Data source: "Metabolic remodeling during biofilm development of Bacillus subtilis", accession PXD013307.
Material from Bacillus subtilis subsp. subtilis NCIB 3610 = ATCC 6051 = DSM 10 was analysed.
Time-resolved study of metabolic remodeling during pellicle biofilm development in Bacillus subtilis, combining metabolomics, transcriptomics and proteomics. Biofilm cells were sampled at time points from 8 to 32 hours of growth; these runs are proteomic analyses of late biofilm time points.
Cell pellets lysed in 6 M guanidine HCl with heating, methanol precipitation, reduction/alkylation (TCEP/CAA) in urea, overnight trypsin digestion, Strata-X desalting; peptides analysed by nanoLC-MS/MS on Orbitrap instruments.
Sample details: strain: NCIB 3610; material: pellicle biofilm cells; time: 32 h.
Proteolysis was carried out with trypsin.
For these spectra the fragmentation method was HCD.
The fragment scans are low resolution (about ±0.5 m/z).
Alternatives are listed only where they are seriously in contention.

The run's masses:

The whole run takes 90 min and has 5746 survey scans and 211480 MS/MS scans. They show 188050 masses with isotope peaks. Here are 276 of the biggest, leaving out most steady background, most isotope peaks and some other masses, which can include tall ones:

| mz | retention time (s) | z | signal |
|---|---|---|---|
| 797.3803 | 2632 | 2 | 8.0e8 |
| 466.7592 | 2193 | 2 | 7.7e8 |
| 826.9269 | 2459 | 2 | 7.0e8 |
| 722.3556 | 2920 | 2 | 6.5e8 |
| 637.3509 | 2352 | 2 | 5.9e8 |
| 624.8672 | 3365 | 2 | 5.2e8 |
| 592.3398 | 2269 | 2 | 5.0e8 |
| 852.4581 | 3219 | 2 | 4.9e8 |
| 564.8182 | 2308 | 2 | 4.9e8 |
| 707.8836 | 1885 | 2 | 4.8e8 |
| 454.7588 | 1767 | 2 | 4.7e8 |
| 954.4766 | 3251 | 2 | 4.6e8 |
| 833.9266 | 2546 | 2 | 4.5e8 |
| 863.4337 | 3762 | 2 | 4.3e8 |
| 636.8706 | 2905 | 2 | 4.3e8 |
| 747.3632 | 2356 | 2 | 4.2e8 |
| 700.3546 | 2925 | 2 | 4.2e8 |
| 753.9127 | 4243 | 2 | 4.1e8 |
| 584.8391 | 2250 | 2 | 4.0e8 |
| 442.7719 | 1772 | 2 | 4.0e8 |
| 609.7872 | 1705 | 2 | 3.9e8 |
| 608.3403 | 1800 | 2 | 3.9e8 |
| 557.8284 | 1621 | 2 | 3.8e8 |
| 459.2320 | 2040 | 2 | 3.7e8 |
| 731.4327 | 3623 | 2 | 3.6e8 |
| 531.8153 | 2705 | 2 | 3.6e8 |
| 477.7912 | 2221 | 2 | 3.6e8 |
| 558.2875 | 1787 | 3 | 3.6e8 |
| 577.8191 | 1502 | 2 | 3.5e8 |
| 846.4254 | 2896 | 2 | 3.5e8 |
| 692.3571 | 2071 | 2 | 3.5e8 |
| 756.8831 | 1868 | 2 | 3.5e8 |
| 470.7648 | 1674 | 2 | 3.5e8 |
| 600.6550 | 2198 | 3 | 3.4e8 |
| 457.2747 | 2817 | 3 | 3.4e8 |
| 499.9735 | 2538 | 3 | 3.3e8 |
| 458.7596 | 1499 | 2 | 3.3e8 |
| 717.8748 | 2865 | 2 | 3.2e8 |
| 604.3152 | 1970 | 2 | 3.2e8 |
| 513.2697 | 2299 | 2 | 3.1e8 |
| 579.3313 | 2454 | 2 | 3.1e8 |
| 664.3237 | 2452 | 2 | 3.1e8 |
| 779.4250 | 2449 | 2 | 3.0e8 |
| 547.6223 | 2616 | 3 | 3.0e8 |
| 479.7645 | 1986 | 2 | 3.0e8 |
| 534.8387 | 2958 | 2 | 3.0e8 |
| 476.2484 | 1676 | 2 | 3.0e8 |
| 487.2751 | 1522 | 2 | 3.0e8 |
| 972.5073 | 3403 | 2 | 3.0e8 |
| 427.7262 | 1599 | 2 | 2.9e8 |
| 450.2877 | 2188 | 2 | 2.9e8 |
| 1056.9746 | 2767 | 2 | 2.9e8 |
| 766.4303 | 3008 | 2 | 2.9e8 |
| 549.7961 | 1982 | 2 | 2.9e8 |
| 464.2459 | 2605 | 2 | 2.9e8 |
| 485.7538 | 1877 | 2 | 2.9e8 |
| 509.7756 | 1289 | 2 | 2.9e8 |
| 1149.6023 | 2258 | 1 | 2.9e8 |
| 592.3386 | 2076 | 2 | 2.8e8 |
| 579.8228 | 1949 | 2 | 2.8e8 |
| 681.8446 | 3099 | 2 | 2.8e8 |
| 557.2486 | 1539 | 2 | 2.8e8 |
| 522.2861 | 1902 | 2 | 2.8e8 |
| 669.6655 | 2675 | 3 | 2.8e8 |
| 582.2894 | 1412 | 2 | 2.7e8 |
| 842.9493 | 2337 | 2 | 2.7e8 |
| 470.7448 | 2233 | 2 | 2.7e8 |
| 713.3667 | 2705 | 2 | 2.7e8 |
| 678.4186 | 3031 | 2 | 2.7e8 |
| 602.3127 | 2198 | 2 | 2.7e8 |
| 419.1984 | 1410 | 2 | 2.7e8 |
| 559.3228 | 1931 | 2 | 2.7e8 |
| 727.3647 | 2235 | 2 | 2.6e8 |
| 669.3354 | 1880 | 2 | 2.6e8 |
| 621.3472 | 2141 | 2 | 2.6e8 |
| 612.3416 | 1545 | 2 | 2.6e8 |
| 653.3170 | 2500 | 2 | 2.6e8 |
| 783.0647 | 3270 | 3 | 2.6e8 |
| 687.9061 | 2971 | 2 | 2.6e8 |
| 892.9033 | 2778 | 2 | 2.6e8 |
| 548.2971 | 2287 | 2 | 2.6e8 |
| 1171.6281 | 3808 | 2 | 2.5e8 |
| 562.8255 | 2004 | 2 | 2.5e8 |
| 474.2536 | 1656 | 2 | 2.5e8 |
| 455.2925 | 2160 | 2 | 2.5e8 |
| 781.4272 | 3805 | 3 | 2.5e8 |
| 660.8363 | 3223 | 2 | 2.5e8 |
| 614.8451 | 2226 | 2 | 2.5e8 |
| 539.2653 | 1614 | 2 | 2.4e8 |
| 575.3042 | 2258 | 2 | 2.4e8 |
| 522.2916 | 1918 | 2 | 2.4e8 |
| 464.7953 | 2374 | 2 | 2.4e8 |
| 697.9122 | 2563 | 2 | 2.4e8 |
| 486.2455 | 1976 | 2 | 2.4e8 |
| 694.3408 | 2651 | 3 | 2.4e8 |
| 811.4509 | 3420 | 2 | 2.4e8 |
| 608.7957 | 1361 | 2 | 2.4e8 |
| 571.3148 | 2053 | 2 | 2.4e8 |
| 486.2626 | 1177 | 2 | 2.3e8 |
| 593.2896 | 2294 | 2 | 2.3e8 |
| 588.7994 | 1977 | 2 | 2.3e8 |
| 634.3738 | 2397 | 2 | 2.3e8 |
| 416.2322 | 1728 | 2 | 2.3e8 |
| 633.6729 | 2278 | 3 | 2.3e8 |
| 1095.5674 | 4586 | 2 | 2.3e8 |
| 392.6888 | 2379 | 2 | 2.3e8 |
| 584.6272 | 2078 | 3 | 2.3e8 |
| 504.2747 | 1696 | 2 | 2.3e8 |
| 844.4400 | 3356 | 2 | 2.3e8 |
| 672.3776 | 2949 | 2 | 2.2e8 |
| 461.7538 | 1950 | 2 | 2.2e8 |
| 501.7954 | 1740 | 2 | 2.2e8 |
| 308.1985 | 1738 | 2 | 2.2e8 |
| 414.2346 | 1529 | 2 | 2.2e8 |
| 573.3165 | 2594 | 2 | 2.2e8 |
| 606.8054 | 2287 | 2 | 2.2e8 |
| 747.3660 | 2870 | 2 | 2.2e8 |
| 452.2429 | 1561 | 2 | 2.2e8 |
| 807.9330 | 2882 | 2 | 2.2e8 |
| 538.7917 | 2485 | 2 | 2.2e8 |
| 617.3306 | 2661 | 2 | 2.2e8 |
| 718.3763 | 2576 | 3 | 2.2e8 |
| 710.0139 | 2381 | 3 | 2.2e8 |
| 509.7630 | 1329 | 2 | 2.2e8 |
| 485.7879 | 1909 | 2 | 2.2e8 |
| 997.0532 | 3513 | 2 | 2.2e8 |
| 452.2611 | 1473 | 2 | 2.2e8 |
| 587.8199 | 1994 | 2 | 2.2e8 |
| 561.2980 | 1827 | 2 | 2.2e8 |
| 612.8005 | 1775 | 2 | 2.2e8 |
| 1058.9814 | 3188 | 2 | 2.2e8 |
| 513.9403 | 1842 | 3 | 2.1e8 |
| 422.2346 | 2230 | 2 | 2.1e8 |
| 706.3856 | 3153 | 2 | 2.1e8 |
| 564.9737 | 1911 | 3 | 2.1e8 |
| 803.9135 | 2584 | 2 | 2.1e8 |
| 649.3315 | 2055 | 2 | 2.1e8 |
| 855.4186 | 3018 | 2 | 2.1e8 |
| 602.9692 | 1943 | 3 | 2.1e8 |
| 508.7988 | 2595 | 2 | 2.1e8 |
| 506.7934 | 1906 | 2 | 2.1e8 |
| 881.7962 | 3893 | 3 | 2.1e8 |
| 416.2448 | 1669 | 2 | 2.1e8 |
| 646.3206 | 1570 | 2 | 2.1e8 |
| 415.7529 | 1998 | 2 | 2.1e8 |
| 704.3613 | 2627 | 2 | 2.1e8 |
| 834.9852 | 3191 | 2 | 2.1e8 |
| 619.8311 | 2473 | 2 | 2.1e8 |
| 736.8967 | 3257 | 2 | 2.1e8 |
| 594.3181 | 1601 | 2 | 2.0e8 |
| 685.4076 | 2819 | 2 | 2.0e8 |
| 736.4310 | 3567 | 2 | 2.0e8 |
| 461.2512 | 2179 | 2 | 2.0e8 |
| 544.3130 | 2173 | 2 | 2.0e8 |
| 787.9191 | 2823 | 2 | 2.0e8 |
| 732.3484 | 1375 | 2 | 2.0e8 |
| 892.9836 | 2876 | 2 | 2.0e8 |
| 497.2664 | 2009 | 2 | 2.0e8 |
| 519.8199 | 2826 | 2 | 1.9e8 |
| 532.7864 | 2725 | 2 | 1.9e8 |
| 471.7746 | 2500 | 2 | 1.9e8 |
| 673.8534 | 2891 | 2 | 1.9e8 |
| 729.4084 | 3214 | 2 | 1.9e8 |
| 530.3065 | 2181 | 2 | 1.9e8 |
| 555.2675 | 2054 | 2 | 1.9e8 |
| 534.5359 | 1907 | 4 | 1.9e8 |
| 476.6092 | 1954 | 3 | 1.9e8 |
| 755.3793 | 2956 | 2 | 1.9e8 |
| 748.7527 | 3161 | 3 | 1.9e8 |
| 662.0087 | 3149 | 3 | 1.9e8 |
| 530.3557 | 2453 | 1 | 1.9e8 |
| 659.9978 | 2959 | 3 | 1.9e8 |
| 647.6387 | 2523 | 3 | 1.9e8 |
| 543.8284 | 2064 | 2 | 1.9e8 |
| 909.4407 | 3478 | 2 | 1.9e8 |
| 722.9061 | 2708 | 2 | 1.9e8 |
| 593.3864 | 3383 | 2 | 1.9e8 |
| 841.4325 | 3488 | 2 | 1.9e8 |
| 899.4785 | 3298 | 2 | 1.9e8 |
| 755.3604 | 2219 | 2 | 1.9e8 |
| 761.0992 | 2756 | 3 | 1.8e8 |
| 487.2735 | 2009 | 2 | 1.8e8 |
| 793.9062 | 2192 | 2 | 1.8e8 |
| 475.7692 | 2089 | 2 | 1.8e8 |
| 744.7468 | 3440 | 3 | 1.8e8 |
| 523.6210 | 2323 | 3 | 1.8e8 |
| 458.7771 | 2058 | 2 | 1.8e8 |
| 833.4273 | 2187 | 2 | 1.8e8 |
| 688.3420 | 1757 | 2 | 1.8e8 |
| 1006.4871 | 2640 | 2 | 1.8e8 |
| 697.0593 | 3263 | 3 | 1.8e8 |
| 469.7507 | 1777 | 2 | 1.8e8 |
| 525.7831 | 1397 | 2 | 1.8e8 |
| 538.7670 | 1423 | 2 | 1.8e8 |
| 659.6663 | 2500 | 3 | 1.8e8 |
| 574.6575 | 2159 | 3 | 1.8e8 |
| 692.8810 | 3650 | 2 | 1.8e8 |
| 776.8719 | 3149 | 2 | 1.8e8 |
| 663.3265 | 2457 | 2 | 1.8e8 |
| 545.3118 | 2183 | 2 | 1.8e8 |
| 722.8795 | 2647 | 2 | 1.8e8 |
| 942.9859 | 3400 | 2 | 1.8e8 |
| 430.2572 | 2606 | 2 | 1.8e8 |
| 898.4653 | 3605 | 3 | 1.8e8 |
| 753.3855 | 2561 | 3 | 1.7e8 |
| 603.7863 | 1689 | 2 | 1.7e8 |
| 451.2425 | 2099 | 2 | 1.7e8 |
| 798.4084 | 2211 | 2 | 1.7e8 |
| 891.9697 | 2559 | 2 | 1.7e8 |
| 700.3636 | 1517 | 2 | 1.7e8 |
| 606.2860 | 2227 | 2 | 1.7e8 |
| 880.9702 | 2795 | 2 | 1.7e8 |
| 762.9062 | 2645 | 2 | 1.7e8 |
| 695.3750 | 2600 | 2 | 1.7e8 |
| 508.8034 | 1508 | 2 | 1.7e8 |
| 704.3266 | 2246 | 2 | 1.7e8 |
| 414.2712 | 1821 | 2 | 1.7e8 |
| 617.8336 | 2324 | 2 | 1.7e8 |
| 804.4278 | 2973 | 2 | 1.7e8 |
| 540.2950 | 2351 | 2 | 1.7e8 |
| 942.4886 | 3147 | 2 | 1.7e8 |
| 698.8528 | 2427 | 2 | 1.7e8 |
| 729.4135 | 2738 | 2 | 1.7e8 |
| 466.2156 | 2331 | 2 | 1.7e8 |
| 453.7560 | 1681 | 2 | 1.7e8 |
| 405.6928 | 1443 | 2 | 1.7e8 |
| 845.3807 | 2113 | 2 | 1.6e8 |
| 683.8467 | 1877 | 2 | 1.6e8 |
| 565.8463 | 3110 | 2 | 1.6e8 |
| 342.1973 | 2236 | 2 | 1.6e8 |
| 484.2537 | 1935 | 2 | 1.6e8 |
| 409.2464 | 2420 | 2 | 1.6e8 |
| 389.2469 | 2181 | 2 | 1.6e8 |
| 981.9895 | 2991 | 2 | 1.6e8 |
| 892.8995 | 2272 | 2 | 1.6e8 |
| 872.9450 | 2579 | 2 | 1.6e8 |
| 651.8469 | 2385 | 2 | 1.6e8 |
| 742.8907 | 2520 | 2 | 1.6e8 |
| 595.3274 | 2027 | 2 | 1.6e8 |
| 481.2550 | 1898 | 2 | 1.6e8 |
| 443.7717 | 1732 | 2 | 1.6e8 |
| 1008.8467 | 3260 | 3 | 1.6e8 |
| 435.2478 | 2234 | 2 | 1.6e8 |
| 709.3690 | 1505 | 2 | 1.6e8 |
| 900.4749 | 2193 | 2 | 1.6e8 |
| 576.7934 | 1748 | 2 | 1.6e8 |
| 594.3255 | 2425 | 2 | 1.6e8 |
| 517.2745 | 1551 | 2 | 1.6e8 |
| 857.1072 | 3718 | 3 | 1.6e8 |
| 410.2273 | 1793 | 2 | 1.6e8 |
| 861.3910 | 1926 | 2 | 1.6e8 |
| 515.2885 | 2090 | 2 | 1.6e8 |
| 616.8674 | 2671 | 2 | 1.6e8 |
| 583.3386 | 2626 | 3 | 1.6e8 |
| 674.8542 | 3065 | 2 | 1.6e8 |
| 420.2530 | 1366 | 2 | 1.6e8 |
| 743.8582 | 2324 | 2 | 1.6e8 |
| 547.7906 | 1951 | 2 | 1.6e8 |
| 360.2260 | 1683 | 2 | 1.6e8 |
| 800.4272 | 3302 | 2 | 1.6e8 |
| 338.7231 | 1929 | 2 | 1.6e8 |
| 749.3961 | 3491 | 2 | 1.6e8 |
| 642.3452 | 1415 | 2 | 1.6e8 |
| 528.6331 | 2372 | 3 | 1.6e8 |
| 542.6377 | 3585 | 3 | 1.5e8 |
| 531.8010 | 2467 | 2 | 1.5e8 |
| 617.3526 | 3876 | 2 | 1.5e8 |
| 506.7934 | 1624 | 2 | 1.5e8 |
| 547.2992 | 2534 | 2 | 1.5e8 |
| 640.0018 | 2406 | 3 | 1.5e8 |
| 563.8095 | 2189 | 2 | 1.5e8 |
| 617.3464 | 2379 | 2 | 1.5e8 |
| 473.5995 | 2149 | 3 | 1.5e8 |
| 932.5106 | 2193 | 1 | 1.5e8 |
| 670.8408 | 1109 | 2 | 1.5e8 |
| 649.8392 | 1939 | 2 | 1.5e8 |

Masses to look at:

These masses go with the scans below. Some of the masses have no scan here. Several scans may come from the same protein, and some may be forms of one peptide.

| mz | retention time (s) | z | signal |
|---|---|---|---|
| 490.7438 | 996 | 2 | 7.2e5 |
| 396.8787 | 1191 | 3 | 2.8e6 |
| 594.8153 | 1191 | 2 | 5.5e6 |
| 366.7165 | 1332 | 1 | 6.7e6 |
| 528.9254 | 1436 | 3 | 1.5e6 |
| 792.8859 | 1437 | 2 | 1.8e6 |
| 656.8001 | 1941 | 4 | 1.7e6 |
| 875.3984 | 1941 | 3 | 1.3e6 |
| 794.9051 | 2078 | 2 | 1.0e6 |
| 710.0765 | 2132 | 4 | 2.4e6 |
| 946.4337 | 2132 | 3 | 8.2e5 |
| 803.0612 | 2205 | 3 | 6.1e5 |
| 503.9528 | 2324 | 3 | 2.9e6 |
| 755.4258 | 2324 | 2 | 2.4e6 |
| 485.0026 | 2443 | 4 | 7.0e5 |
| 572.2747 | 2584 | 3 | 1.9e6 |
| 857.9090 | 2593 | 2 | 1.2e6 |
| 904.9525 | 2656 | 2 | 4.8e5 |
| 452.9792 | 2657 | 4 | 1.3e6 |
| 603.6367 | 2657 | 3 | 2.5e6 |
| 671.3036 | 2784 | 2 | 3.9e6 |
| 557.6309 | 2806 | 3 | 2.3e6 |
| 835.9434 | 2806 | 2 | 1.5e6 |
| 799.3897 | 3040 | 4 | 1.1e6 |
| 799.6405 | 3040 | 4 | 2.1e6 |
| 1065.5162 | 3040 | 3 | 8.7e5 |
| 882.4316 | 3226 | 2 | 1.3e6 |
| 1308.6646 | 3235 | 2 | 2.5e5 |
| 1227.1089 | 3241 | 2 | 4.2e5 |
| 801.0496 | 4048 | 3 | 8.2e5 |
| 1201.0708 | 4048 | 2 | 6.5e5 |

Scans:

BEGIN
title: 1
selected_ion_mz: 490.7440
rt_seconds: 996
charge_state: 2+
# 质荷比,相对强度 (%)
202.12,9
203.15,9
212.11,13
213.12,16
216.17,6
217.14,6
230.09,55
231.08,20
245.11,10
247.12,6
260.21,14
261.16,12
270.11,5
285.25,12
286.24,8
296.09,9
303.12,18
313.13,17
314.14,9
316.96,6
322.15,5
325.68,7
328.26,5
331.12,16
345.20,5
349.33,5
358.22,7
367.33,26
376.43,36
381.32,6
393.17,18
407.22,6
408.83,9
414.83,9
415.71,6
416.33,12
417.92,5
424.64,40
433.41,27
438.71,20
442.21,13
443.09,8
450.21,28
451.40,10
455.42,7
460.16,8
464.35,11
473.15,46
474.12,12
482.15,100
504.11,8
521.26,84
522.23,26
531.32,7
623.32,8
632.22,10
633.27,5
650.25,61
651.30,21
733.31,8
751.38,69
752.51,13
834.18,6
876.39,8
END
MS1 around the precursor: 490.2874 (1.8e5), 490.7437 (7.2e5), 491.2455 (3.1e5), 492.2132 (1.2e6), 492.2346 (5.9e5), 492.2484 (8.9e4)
Proposed peptides:
  DNTEAFRK (confidence 99%)
Assigned peaks: a2 = 202.12; b2-H2O = 212.11; b2 = 230.09; y2 or a3 = 303.12; b3-H2O = 313.13; y5^2 = 325.68; b3 = 331.12; y6^2 = 376.43; y7^2 = 433.41; y3 = 450.21; y3 M+1 = 451.40; b4 = 460.16; parent-H2O^2 = 482.15; y4 = 521.26; y4 M+1 = 522.23; y5 = 650.25; y5 M+1 = 651.30; y6-H2O = 733.31; y6 = 751.38; y6 M+1 = 752.51; b7 = 834.18

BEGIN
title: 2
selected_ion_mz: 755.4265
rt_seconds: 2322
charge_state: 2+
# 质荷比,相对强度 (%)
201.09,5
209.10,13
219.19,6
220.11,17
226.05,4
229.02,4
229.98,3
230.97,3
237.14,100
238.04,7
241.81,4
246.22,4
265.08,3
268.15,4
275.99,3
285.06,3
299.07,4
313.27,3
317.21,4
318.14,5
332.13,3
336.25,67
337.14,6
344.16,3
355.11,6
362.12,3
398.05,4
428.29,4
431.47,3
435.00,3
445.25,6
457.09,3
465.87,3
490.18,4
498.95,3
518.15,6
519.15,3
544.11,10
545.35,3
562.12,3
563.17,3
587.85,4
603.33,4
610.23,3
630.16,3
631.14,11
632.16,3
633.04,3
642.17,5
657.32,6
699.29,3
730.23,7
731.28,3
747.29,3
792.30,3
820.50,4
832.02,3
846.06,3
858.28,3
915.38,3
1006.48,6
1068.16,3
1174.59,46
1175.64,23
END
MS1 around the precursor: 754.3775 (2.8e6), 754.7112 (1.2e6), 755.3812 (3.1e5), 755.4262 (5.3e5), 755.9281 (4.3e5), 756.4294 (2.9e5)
Proposed peptides:
  VHVPAGEYLVQGIK (confidence 99%)
Assigned peaks: a2 = 209.10; b2-H2O = 219.19; b2-NH3 = 220.11; b2 = 237.14; y3-H2O = 299.07; y3 = 317.21; b3-H2O = 318.14; b3 = 336.25; y4-NH3 = 428.29; y4 = 445.25; y5 = 544.11; y6 = 657.32; y7 = 820.50; y9 = 1006.48; y11 = 1174.59

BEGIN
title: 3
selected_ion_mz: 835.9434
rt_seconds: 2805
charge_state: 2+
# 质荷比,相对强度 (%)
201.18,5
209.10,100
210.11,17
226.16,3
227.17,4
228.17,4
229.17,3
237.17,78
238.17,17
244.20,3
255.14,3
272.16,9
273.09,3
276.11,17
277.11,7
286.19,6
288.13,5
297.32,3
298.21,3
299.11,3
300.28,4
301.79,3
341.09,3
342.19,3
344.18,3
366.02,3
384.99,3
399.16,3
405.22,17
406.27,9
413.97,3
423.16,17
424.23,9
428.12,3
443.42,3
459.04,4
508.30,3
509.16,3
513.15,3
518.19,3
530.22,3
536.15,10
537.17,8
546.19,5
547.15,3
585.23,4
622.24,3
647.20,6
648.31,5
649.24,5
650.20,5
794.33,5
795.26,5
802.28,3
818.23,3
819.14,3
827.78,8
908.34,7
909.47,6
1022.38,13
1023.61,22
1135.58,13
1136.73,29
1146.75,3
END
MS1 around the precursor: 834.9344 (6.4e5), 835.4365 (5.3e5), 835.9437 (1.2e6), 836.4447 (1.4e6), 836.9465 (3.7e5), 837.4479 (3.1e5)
Proposed peptides:
  HVWLLNNFTSGNIR (confidence 99%)
Assigned peaks: a2 = 209.10; b2 = 237.17; y2 = 288.13; b3-H2O = 405.22; b3 = 423.16; y4 = 459.04; a4 = 508.30; b4-H2O = 518.19; b4 = 536.15; y5 = 546.19; y6 = 647.20; b5 = 649.24; y7 = 794.33; parent-NH3^2 = 827.78; y8 = 908.34; y9 = 1022.38; y10 = 1135.58

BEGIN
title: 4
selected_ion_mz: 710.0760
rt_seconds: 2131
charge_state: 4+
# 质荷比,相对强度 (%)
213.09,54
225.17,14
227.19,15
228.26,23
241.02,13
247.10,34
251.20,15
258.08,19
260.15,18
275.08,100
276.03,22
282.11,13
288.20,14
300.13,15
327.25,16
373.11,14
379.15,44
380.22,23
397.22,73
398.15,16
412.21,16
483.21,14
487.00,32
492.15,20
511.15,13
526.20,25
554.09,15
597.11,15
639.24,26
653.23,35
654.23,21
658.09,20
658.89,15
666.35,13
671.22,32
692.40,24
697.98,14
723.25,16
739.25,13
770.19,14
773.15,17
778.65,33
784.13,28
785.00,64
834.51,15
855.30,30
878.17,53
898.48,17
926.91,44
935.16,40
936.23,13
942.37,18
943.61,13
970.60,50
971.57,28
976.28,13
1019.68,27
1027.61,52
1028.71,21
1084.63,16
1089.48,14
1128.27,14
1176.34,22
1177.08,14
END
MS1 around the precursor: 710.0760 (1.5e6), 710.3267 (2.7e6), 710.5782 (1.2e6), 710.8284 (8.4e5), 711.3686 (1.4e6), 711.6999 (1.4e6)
Proposed peptides:
  NC(+57.02)PDPSLNANSQSHPEFSSELEHIK (confidence 99%)
Assigned peaks: a2 = 247.10; y2 = 260.15; b2 = 275.08; y3-H2O = 379.15; y3 = 397.22; y3 M+1 = 398.15; b4 = 487.00; y4 = 526.20; y5 = 639.24; b6 = 671.22; y19^3 = 723.25; y13^2 = 770.19; b7 = 784.13; y14^2 = 834.51; y7 = 855.30; y15^2 = 878.17; y16^2 = 935.16; y8 = 942.37; y17^2 = 970.60; y18^2 = 1027.61; y9 = 1089.48; y21^2 = 1176.34

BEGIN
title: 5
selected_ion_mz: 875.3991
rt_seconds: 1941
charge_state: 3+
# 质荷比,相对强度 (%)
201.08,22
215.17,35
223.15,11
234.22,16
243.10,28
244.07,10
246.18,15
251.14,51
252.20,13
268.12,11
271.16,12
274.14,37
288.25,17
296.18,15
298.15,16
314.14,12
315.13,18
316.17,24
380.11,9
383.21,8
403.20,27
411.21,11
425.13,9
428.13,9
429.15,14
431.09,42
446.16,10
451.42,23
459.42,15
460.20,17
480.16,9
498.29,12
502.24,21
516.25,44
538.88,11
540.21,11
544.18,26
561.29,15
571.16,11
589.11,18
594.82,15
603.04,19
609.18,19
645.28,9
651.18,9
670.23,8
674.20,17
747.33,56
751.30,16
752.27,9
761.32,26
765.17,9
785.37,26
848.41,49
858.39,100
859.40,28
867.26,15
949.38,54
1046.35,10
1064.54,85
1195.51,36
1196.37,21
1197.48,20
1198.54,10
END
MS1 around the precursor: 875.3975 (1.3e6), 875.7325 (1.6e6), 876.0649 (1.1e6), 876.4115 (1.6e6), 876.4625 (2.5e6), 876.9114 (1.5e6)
Proposed peptides:
  LHEDTPAHEWVITNDDYQNGNR (confidence 90%)
Assigned peaks: a2 = 223.15; b2 = 251.14; y2-H2O = 271.16; b3 = 380.11; b8^2 = 451.42; y4 = 460.20; y6 = 751.30; y6 M+1 = 752.27; y7-H2O = 848.41

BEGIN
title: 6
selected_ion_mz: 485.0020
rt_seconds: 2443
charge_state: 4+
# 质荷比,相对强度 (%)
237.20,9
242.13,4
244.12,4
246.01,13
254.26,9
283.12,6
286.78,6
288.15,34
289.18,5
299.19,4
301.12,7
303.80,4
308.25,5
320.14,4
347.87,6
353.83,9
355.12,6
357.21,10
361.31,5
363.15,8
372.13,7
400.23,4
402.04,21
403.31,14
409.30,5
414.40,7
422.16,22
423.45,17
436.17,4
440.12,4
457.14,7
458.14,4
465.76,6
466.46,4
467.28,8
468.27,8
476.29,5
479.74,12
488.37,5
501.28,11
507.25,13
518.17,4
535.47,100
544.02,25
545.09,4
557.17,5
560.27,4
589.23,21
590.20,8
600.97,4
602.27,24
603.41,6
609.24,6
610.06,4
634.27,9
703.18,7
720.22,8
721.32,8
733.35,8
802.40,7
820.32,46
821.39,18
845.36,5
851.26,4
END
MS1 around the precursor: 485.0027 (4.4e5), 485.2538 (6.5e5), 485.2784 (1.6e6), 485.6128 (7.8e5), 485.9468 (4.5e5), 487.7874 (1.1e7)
Proposed peptides:
  KLLHTDHIQMMWDLR (confidence 99%)
Assigned peaks: b2 = 242.13; y2 = 288.15; b9^3 = 363.15; y3 = 403.31; b7^2 = 423.45; b8^2 = 479.74; b9^2 = 544.02; y4 = 589.23; y4 M+1 = 590.20; y5 = 720.22; b7 = 845.36; y6 = 851.26

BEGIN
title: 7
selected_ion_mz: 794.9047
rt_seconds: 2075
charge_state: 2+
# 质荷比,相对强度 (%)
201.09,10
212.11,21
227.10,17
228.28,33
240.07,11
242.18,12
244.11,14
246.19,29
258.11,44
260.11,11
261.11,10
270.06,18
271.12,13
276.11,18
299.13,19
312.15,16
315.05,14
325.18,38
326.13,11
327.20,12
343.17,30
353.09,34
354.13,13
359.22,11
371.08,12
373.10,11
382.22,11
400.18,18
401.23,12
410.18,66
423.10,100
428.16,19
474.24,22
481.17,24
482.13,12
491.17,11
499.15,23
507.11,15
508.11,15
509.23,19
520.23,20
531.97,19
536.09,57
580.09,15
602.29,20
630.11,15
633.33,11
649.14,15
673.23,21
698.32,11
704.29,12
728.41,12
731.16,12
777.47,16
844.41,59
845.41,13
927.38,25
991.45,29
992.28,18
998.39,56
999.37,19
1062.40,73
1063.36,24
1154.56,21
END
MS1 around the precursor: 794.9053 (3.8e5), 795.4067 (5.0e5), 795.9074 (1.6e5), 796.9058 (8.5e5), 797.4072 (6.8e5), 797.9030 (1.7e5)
Proposed peptides:
  EAGLGVAM(+15.99)GNAQDIVK (confidence 99%)
Assigned peaks: b2 = 201.09; y2-H2O = 228.28; b3-H2O = 240.07; y2 = 246.19; b3 = 258.11; a4 = 343.17; b4-H2O = 353.09; y3 = 359.22; b4 = 371.08; a5 = 400.18; b5-H2O = 410.18; y8^2 = 423.10; b5 = 428.16; y4 = 474.24; a6 = 499.15; b6-H2O = 509.23; y10^2 = 531.97; y5 = 602.29; y6 = 673.23; y8 = 844.41; y8 M+1 = 845.41; y9 = 991.45; y9 M+1 = 992.28; y10 = 1062.40; y10 M+1 = 1063.36

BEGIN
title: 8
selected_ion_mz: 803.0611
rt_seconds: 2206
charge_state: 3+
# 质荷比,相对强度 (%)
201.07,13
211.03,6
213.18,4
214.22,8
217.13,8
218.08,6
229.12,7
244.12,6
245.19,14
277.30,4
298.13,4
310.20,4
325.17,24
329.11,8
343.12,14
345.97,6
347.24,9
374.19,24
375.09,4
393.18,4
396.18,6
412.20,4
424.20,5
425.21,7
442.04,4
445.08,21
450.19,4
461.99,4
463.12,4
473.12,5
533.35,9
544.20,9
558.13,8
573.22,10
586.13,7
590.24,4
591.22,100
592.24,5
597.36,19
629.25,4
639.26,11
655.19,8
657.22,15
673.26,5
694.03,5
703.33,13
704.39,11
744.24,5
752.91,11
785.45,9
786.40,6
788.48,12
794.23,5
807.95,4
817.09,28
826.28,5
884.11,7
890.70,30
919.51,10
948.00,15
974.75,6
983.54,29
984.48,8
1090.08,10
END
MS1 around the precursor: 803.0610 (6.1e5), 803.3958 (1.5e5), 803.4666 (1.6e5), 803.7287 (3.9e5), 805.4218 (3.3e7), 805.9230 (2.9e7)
Proposed peptides:
  EVNVADFGAVPDGRDNTEAFRK (confidence 99%)
Assigned peaks: a2 = 201.07; b2-H2O = 211.03; b2 = 229.12; b3-H2O = 325.17; b3 = 343.12; b4-NH3 = 425.21; y3 = 450.19; y10^2 = 597.36; y11^2 = 655.19; y12^2 = 703.33; y13^2 = 752.91; y14^2 = 788.48; y15^2 = 817.09; y16^2 = 890.70; y17^2 = 948.00; y18^2 = 983.54; y20^2 = 1090.08

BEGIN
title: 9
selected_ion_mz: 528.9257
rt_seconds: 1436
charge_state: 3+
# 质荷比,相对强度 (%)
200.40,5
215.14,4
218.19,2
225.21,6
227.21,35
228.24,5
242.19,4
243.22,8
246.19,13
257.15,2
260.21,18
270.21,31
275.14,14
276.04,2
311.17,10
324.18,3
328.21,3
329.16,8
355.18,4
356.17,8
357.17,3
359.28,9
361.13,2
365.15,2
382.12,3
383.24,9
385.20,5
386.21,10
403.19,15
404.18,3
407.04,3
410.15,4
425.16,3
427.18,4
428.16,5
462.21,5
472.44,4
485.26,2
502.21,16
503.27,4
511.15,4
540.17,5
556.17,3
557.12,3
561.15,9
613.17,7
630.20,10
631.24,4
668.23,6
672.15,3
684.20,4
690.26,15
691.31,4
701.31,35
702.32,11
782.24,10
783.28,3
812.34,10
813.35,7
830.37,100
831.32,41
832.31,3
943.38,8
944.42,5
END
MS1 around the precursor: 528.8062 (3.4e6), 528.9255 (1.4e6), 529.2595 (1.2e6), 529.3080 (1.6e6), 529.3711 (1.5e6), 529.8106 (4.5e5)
Proposed peptides:
  HSVTDQNIEVTDAR (confidence 99%)
Assigned peaks: b2 = 225.21; y2 = 246.19; b3 = 324.18; y3 = 361.13; b4 = 425.16; y4 = 462.21; b5 = 540.17; y5 = 561.15; b6 = 668.23; y6 = 690.26; y6 M+1 = 691.31; b7 = 782.24; b7 M+1 = 783.28

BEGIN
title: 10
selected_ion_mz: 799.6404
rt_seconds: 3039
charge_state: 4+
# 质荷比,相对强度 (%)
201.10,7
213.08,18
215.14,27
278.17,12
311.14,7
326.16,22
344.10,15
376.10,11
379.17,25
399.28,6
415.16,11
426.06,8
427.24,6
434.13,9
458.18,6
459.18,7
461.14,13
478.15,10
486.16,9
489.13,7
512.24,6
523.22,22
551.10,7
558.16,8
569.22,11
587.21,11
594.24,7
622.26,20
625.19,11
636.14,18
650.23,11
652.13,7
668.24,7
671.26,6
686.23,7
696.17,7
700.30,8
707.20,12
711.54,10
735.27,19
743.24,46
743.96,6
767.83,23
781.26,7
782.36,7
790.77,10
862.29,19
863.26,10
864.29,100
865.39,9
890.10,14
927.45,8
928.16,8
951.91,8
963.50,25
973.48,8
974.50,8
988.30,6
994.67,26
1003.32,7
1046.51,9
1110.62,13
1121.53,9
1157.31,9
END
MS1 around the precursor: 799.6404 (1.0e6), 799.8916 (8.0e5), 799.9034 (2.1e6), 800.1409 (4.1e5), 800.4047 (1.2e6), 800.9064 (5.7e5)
Proposed peptides:
  DVEAINAGLHGIDITSPTYDHLPDTDWTK selected as M+1 (confidence 90%)
Assigned peaks: b2 = 215.14; b3 = 344.10; b4 = 415.16; y3 = 434.13; y5 = 650.23; y7 = 862.29; y7 M+1 = 863.26; y24^3 = 890.10; b21^2 = 1110.62

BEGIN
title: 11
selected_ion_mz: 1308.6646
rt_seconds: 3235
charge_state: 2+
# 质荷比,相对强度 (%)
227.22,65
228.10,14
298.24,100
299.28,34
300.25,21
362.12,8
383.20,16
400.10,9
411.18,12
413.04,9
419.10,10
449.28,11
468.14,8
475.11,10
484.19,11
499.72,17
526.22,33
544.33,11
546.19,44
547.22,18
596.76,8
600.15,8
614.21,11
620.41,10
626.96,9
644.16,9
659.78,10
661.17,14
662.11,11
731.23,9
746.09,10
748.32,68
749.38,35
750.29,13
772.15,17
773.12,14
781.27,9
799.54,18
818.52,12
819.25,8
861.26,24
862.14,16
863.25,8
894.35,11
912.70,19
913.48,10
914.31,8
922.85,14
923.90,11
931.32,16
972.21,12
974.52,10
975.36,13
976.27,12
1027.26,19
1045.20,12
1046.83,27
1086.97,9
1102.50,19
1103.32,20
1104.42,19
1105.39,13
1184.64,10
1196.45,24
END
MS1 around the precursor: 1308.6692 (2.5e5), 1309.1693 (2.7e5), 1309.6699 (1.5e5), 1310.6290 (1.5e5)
Proposed peptides:
  LIAIDMDGTLLNDEQLISDENRK (confidence 99%)
Assigned peaks: b2 = 227.22; b3 = 298.24; a4 = 383.20; y3-NH3 = 400.10; b4 = 411.18; b5 = 526.22; y4 = 546.19; y4 M+1 = 547.22; y5-NH3 = 644.16; y5 = 661.17; y6-NH3 or y12^2 = 731.23; y6 = 748.32; y6 M+1 = 749.38; b7 = 772.15; y7 = 861.26; y7 M+1 = 862.14; y15^2 = 894.35; y16^2 = 922.85; y8 = 974.52; y9 = 1102.50

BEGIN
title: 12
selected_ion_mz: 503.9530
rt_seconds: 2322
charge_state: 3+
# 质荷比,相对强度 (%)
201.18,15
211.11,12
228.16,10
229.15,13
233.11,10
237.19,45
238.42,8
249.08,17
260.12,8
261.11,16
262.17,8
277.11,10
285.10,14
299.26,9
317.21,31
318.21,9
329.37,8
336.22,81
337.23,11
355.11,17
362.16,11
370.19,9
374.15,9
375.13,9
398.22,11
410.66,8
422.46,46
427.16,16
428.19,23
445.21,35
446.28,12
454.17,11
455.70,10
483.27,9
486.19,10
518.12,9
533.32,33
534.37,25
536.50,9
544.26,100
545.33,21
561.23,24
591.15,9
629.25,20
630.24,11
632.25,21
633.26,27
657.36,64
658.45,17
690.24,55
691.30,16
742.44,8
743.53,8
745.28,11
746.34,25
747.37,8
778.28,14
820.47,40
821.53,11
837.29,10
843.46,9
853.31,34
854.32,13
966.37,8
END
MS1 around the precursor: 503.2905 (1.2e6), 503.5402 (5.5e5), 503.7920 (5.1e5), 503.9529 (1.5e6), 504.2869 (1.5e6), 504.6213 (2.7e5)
Same neutral mass as scan 2, in a different charge state and at about the same time. Shared peaks include that scan's b2, b3, y3, y4, y5, y6 and y7.
Proposed peptides:
  VHVPAGEYLVQGIK (confidence 99%)
Assigned peaks: b2 = 237.19; y2 = 260.12; y3 = 317.21; y6^2 = 329.37; b3 = 336.22; y7^2 = 410.66; b8^2 or y4-H2O = 427.16; y4-NH3 = 428.19; y4 = 445.21; y4 M+1 = 446.28; b5-H2O = 486.19; b10^2 = 533.32; y5 = 544.26; y5 M+1 = 545.33; b6 = 561.23; y6 = 657.36; y6 M+1 = 658.45; b7 = 690.24; b7 M+1 = 691.30; y7 = 820.47; y7 M+1 = 821.53; b8 = 853.31; b8 M+1 = 854.32; b9 = 966.37

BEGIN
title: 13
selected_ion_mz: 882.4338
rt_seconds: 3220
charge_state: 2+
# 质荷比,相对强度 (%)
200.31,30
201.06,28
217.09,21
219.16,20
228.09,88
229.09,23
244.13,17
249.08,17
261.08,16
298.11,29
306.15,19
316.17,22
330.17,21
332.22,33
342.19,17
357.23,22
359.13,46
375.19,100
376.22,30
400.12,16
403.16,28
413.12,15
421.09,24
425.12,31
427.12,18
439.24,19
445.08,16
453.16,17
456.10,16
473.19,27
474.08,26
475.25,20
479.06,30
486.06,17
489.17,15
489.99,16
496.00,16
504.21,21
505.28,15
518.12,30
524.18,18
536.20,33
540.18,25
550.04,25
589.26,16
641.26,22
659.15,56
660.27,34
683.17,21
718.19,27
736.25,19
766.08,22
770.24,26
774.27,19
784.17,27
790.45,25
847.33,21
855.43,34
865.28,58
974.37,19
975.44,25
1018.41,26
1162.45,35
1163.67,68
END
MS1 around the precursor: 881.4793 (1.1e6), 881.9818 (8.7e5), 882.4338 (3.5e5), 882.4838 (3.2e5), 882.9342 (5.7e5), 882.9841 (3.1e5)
Proposed peptides:
  NIFVQGMSLDWNPSR (confidence 99%)
Assigned peaks: b2 = 228.09; y3 = 359.13; b3 = 375.19; b3 M+1 = 376.22; b4-H2O or y4-NH3 = 456.10; y4 = 473.19; b6-H2O or y5-H2O = 641.26; y5 or b6 = 659.15; y6 = 774.27; b7 = 790.45; y8 = 974.37; y10 = 1162.45

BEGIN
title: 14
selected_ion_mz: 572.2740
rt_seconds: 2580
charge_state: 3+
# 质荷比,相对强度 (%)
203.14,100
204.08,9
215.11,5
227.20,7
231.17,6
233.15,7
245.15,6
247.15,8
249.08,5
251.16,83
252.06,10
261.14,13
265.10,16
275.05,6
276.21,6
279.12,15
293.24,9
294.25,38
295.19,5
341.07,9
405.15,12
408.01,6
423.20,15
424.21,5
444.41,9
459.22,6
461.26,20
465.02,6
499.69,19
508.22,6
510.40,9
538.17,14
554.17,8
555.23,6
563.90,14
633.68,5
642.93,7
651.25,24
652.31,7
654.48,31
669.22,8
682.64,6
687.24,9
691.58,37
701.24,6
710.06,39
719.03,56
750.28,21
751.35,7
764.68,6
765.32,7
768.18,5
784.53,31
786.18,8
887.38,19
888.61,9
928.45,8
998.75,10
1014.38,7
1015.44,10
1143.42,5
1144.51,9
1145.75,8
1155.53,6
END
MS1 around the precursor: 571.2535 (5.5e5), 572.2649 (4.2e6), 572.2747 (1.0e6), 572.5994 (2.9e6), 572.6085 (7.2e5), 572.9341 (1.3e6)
Proposed peptides:
  GEFPENITDHEWLK (confidence 98%)
Assigned peaks: y11^3 = 461.26; y7^2 = 465.02; y12^3 = 510.40; y10^2 = 642.93; y11^2 = 691.58; b13^2 = 784.53; y7 = 928.45; y9 = 1155.53

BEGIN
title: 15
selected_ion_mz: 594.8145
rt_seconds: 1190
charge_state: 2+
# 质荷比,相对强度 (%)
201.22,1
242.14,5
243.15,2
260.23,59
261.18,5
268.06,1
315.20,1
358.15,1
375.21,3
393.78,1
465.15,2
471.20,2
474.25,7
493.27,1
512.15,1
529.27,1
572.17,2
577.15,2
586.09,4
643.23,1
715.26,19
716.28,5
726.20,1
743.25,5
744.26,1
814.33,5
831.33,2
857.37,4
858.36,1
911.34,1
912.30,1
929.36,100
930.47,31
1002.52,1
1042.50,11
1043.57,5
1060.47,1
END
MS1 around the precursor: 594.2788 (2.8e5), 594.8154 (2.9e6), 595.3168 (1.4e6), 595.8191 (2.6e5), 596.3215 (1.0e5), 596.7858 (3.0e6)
Proposed peptides:
  SVQREDVDIK (confidence 99%)
Assigned peaks: y2-H2O = 242.14; y2 = 260.23; y3 = 375.21; b8^2 = 465.15; y4 = 474.25; b6 = 715.26; b6 M+1 = 716.28; b7 = 814.33; y7-NH3 = 857.37; y7-NH3 M+1 = 858.36; b8 = 929.36; b8 M+1 = 930.47; b9 = 1042.50; b9 M+1 = 1043.57

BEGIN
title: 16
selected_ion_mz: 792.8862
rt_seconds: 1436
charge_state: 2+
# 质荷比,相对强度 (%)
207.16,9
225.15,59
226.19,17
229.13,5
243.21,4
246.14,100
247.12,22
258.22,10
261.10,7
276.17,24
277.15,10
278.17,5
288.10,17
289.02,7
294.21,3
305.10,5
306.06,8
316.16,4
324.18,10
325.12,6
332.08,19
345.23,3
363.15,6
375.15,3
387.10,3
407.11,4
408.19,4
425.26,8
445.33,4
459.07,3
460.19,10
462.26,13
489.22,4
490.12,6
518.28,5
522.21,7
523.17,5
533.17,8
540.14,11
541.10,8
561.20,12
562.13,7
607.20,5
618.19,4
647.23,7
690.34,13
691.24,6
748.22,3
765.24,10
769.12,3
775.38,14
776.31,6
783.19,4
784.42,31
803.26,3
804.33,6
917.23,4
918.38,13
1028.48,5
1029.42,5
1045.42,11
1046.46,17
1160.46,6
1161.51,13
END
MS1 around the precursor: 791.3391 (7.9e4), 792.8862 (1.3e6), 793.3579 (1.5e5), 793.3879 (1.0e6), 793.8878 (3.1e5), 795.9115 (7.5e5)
Same neutral mass as scan 9, in a different charge state and at about the same time. Recurring here: that scan's b2, b3, b4, b5, y2, y4, y5 and y6.
Proposed peptides:
  HSVTDQNIEVTDAR (confidence 99%)
Assigned peaks: b2-H2O = 207.16; b2 = 225.15; y2-NH3 = 229.13; y2 = 246.14; b3-H2O = 306.06; b3 = 324.18; b4-H2O = 407.11; b4 = 425.26; y4 = 462.26; b5-H2O = 522.21; b5 = 540.14; y5 = 561.20; y6 = 690.34; y6 M+1 = 691.24; b7-NH3 = 765.24; y9-NH3 = 1028.48; y9 = 1045.42; y10 = 1160.46

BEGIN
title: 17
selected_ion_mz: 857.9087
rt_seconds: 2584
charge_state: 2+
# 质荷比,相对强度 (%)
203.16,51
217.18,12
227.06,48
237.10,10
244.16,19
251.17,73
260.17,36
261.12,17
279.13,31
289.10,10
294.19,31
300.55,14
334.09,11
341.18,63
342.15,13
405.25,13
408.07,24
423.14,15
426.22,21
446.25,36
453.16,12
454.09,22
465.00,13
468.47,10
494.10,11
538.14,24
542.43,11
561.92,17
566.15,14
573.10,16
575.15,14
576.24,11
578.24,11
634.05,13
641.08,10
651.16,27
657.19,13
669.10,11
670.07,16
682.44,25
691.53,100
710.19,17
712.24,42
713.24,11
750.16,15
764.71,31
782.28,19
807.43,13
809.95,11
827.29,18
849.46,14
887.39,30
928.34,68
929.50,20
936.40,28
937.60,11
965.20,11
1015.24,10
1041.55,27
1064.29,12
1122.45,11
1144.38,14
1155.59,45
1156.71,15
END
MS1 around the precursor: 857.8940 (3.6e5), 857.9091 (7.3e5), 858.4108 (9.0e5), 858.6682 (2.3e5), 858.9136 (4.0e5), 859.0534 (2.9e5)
Same neutral mass as scan 14, at another charge and at about the same time. The peaks in common include that scan's y7, y7^2, y9 and y11^2.
Proposed peptides:
  GEFPENITDHEWLK (confidence 99%)
Assigned peaks: y2 = 260.17; b3 = 334.09; y3 = 446.25; y7^2 = 465.00; y4 = 575.15; y9^2 = 578.24; b6-NH3 = 657.19; y11^2 = 691.53; y5 = 712.24; y5 M+1 = 713.24; y12^2 = 764.71; y6 = 827.29; y7 = 928.34; y7 M+1 = 929.50; y8 = 1041.55; b10-H2O = 1122.45; y9 = 1155.59; y9 M+1 = 1156.71

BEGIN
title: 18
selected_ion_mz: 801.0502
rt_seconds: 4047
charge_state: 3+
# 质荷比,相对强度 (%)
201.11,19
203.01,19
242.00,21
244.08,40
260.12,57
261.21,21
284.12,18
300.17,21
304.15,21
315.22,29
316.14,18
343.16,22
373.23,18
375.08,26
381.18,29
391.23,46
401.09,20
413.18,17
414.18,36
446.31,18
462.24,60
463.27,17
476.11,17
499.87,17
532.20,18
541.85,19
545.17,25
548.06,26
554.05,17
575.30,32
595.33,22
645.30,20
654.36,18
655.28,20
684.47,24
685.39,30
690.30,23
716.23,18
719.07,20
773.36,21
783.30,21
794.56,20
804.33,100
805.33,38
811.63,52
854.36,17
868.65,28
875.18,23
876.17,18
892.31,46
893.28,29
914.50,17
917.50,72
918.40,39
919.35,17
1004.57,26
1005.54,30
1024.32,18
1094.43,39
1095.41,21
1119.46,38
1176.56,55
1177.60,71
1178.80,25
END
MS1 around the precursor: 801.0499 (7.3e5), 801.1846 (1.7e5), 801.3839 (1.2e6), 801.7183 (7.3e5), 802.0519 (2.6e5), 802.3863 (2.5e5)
Proposed peptides:
  LGFTMENVMAMGDSLNDIAMIK (confidence 99%)
Assigned peaks: y2 = 260.12; b3-H2O = 300.17; y3 = 391.23; b4-H2O = 401.09; y4 = 462.24; y4 M+1 = 463.27; b5-H2O = 532.20; y5 = 575.30; y12-H2O^2 = 645.30; y12^2 = 654.36; y6 = 690.30; y7 = 804.33; y7 M+1 = 805.33; b8 = 892.31; b8 M+1 = 893.28; y8 = 917.50; y8 M+1 = 918.40; y9 = 1004.57; b10 = 1094.43; b10 M+1 = 1095.41; y10 = 1119.46; y11 = 1176.56

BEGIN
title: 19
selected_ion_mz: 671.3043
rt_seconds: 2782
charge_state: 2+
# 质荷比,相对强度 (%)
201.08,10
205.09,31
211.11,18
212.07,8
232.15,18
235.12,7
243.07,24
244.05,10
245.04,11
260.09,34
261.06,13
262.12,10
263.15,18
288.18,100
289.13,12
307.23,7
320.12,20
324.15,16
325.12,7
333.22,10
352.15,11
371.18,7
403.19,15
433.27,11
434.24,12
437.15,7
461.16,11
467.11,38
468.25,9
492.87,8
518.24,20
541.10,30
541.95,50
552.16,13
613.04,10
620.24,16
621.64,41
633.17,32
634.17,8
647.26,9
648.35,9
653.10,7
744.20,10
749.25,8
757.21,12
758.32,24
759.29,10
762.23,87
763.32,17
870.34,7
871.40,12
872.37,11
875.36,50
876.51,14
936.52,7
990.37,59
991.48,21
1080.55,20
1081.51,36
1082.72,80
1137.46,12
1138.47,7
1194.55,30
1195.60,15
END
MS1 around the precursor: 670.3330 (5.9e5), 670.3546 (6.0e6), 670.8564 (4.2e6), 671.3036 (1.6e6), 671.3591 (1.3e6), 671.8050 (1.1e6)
Proposed peptides:
  FGFDIEDDDIR (confidence 99%)
Assigned peaks: b2 = 205.09; y2 = 288.18; a3 = 324.15; b3 = 352.15; y3 = 403.19; b4 = 467.11; b4 M+1 = 468.25; y4 = 518.24; y5 = 633.17; y5 M+1 = 634.17; y6 = 762.23; y6 M+1 = 763.32; y7 = 875.36; y7 M+1 = 876.51; y8 = 990.37; y8 M+1 = 991.48; y9 = 1137.46; y9 M+1 = 1138.47; y10 = 1194.55; y10 M+1 = 1195.60

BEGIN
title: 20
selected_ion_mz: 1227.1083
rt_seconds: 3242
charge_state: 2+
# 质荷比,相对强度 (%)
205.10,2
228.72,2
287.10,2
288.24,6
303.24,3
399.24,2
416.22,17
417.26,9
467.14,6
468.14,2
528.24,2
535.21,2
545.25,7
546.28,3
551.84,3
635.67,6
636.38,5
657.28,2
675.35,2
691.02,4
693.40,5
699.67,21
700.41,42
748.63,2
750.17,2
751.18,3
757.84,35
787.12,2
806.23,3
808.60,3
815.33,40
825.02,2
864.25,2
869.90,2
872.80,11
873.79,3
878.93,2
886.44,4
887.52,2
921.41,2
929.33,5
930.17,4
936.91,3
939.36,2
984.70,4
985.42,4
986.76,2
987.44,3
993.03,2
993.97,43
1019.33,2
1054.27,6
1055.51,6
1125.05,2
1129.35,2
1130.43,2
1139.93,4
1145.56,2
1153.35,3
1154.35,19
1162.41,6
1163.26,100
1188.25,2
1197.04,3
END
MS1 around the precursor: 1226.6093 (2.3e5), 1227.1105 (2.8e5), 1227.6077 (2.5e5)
Proposed peptides:
  FGFDIEDDDIRN(+0.98)EVLEELRK (confidence 60%)
  FGFDIEDDDIRNEVLEELRK selected as M+1 (confidence 30%)
Assigned peaks, taking the likeliest candidate: y2 = 303.24; y3 = 416.22; b4 = 467.14; b4 M+1 = 468.14; y4-NH3 = 528.24; y4 = 545.25; y4 M+1 = 546.28; y11^2 = 700.41; y12^2 = 757.84; b7-H2O = 806.23; y13^2 = 815.33; y14^2 = 872.80; y7 = 886.44; y7 M+1 = 887.52; y16^2 = 993.97; b9 = 1054.27; b19^2 = 1154.35

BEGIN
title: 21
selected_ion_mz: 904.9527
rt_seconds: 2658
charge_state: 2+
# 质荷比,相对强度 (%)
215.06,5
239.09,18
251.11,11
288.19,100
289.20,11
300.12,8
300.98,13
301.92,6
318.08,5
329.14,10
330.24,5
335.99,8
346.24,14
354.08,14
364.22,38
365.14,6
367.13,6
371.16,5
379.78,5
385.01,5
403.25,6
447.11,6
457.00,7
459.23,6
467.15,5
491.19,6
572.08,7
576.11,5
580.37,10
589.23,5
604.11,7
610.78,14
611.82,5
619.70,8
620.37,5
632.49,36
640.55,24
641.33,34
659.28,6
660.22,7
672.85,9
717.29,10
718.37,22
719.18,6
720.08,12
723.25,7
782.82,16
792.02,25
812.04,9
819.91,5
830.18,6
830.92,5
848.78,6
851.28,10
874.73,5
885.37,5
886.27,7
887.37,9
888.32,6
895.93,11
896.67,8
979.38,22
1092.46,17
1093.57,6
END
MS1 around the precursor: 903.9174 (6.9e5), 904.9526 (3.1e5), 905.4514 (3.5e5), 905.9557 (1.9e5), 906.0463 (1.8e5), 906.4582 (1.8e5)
Compared with scan 6, this peptide measures about 128.09 Da lighter. The peaks in common include that scan's y2, y3, y4 and y6. Moved by the same mass: scan 6's b7 to 717.29 (b6 here).
Proposed peptides:
  LLHTDHIQMMWDLR (confidence 99%)
Assigned peaks: y2 = 288.19; b3-H2O = 346.24; b3 = 364.22; b3 M+1 = 365.14; y3 = 403.25; b4-H2O = 447.11; b5 = 580.37; y4 = 589.23; b10^2 = 610.78; y10^2 = 672.85; b6 = 717.29; y11^2 = 723.25; y12-H2O^2 = 782.82; y12^2 = 792.02; y6 = 851.28; parent-H2O^2 = 895.93; y7 = 979.38; y8 = 1092.46; y8 M+1 = 1093.57

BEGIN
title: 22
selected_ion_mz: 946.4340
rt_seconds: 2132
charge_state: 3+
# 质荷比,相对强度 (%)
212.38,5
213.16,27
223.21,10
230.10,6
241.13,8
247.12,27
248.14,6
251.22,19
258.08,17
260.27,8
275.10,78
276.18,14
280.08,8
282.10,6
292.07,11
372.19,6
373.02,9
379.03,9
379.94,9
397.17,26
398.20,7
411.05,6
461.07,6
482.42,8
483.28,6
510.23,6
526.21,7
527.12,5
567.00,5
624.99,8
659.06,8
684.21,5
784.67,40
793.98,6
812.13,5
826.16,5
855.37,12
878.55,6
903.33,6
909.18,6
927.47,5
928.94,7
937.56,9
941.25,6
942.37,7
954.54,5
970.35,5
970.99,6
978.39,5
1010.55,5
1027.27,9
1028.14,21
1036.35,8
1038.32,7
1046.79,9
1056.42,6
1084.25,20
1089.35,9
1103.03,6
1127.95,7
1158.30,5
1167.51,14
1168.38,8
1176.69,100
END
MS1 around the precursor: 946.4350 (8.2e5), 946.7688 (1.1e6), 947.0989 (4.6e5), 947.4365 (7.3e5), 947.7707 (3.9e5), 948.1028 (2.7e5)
Same neutral mass as scan 4, in a different charge state and at about the same time. Recurring here: scan 4's y2, y3, y4, y7, y8, y9, y17^2 and y18^2.
Proposed peptides:
  NC(+57.02)PDPSLNANSQSHPEFSSELEHIK (confidence 99%)
Assigned peaks: a2 = 247.12; b2-NH3 = 258.08; y2 = 260.27; b2 = 275.10; b3 = 372.19; y3-H2O = 379.03; y3 = 397.17; y3 M+1 = 398.20; y4 = 526.21; y21^3 = 784.67; y7 = 855.37; y8 = 942.37; y17^2 = 970.35; y18^2 = 1027.27; y19^2 = 1084.25; y9 = 1089.35; y21-NH3^2 or y21-H2O^2 = 1167.51

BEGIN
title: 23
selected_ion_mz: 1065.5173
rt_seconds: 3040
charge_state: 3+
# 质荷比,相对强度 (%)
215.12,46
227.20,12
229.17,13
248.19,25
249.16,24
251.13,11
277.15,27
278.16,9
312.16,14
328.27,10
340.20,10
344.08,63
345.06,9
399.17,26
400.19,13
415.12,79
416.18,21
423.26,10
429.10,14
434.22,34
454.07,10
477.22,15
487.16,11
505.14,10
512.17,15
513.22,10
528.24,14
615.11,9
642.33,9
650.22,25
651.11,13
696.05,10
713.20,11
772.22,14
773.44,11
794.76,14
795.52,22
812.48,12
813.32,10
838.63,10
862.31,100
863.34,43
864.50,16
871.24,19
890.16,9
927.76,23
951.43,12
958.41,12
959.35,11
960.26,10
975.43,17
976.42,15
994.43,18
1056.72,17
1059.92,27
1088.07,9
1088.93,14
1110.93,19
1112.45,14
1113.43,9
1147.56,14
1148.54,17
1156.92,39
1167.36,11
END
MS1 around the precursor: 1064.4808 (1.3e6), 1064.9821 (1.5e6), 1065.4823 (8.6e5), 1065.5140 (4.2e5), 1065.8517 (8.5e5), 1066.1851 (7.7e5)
Proposed peptides:
  DVEAINAGLHGIDITSPTYDHLPDTDWTK (confidence 99%)
Assigned peaks: b2 = 215.12; y2 = 248.19; b3 = 344.08; b4 = 415.12; y3 = 434.22; b5 = 528.24; b6 = 642.33; y5 = 650.22; y5 M+1 = 651.11; b7 = 713.20; y14^2 = 838.63; y7 = 862.31; y7 M+1 = 863.34; y8-NH3 = 958.41; y8 = 975.43; y19^2 = 1088.07; y9 = 1112.45; y9 M+1 = 1113.43; y20^2 = 1156.92; b22^2 = 1167.36

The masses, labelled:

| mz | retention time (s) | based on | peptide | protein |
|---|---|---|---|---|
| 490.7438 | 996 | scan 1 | DNTEAFRK | yobO |
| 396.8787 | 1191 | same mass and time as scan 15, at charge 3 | SVQREDVDIK | ycsE |
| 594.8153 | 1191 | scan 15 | SVQREDVDIK | ycsE |
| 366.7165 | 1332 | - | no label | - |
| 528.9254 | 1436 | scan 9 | HSVTDQNIEVTDAR | yobO |
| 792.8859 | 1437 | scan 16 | HSVTDQNIEVTDAR | yobO |
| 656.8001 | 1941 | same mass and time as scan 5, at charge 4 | LHEDTPAHEWVITNDDYQNGNR | yobO |
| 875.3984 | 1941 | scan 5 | LHEDTPAHEWVITNDDYQNGNR | yobO |
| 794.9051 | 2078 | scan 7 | EAGLGVAM(+15.99)GNAQDIVK | ycsE |
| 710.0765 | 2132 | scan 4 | NC(+57.02)PDPSLNANSQSHPEFSSELEHIK | yobO |
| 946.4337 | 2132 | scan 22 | NC(+57.02)PDPSLNANSQSHPEFSSELEHIK | yobO |
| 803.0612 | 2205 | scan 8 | EVNVADFGAVPDGRDNTEAFRK | yobO |
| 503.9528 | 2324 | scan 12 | VHVPAGEYLVQGIK | yobO |
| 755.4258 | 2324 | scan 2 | VHVPAGEYLVQGIK | yobO |
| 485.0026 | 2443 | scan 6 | KLLHTDHIQMMWDLR | ycsE |
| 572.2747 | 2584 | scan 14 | GEFPENITDHEWLK | ycsE |
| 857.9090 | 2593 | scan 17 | GEFPENITDHEWLK | ycsE |
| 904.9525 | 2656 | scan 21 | LLHTDHIQMMWDLR | ycsE |
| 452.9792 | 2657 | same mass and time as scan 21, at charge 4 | LLHTDHIQMMWDLR | ycsE |
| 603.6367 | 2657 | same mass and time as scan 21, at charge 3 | LLHTDHIQMMWDLR | ycsE |
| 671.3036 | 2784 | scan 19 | FGFDIEDDDIR | ycsE |
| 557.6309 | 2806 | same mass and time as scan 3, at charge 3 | HVWLLNNFTSGNIR | yobO |
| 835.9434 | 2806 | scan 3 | HVWLLNNFTSGNIR | yobO |
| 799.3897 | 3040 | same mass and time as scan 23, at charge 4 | DVEAINAGLHGIDITSPTYDHLPDTDWTK | yobO |
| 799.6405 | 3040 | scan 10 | DVEAINAGLHGIDITSPTYDHLPDTDWTK selected as M+1 | yobO |
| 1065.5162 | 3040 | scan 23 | DVEAINAGLHGIDITSPTYDHLPDTDWTK | yobO |
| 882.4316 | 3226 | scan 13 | NIFVQGMSLDWNPSR | yobO |
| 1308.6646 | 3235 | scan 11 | LIAIDMDGTLLNDEQLISDENRK | ycsE |
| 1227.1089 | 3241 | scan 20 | FGFDIEDDDIRN(+0.98)EVLEELRK (uncertain) | ycsE |
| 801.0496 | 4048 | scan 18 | LGFTMENVMAMGDSLNDIAMIK | ycsE |
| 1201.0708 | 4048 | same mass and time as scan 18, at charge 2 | LGFTMENVMAMGDSLNDIAMIK | ycsE |

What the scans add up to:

- Scans 1, 2, 3, 4, 5, 8, 9, 10, 12, 13, 16, 22 and 23: 9 peptides of Putative phage-related protein YobO (yobO, O34433). These scans cover residues 6-30, 39-52, 81-102, 111-124, 143-179, 206-234 and 296-309 of its 806 residues.
- Scans 6, 7, 11, 14, 15, 17, 18, 19, 20 and 21: 9 peptides of 5-amino-6-(5-phospho-D-ribitylamino)uracil phosphatase YcsE (ycsE, P42962). These scans cover residues 2-34, 89-103, 121-154 and 188-225 of its 249 residues.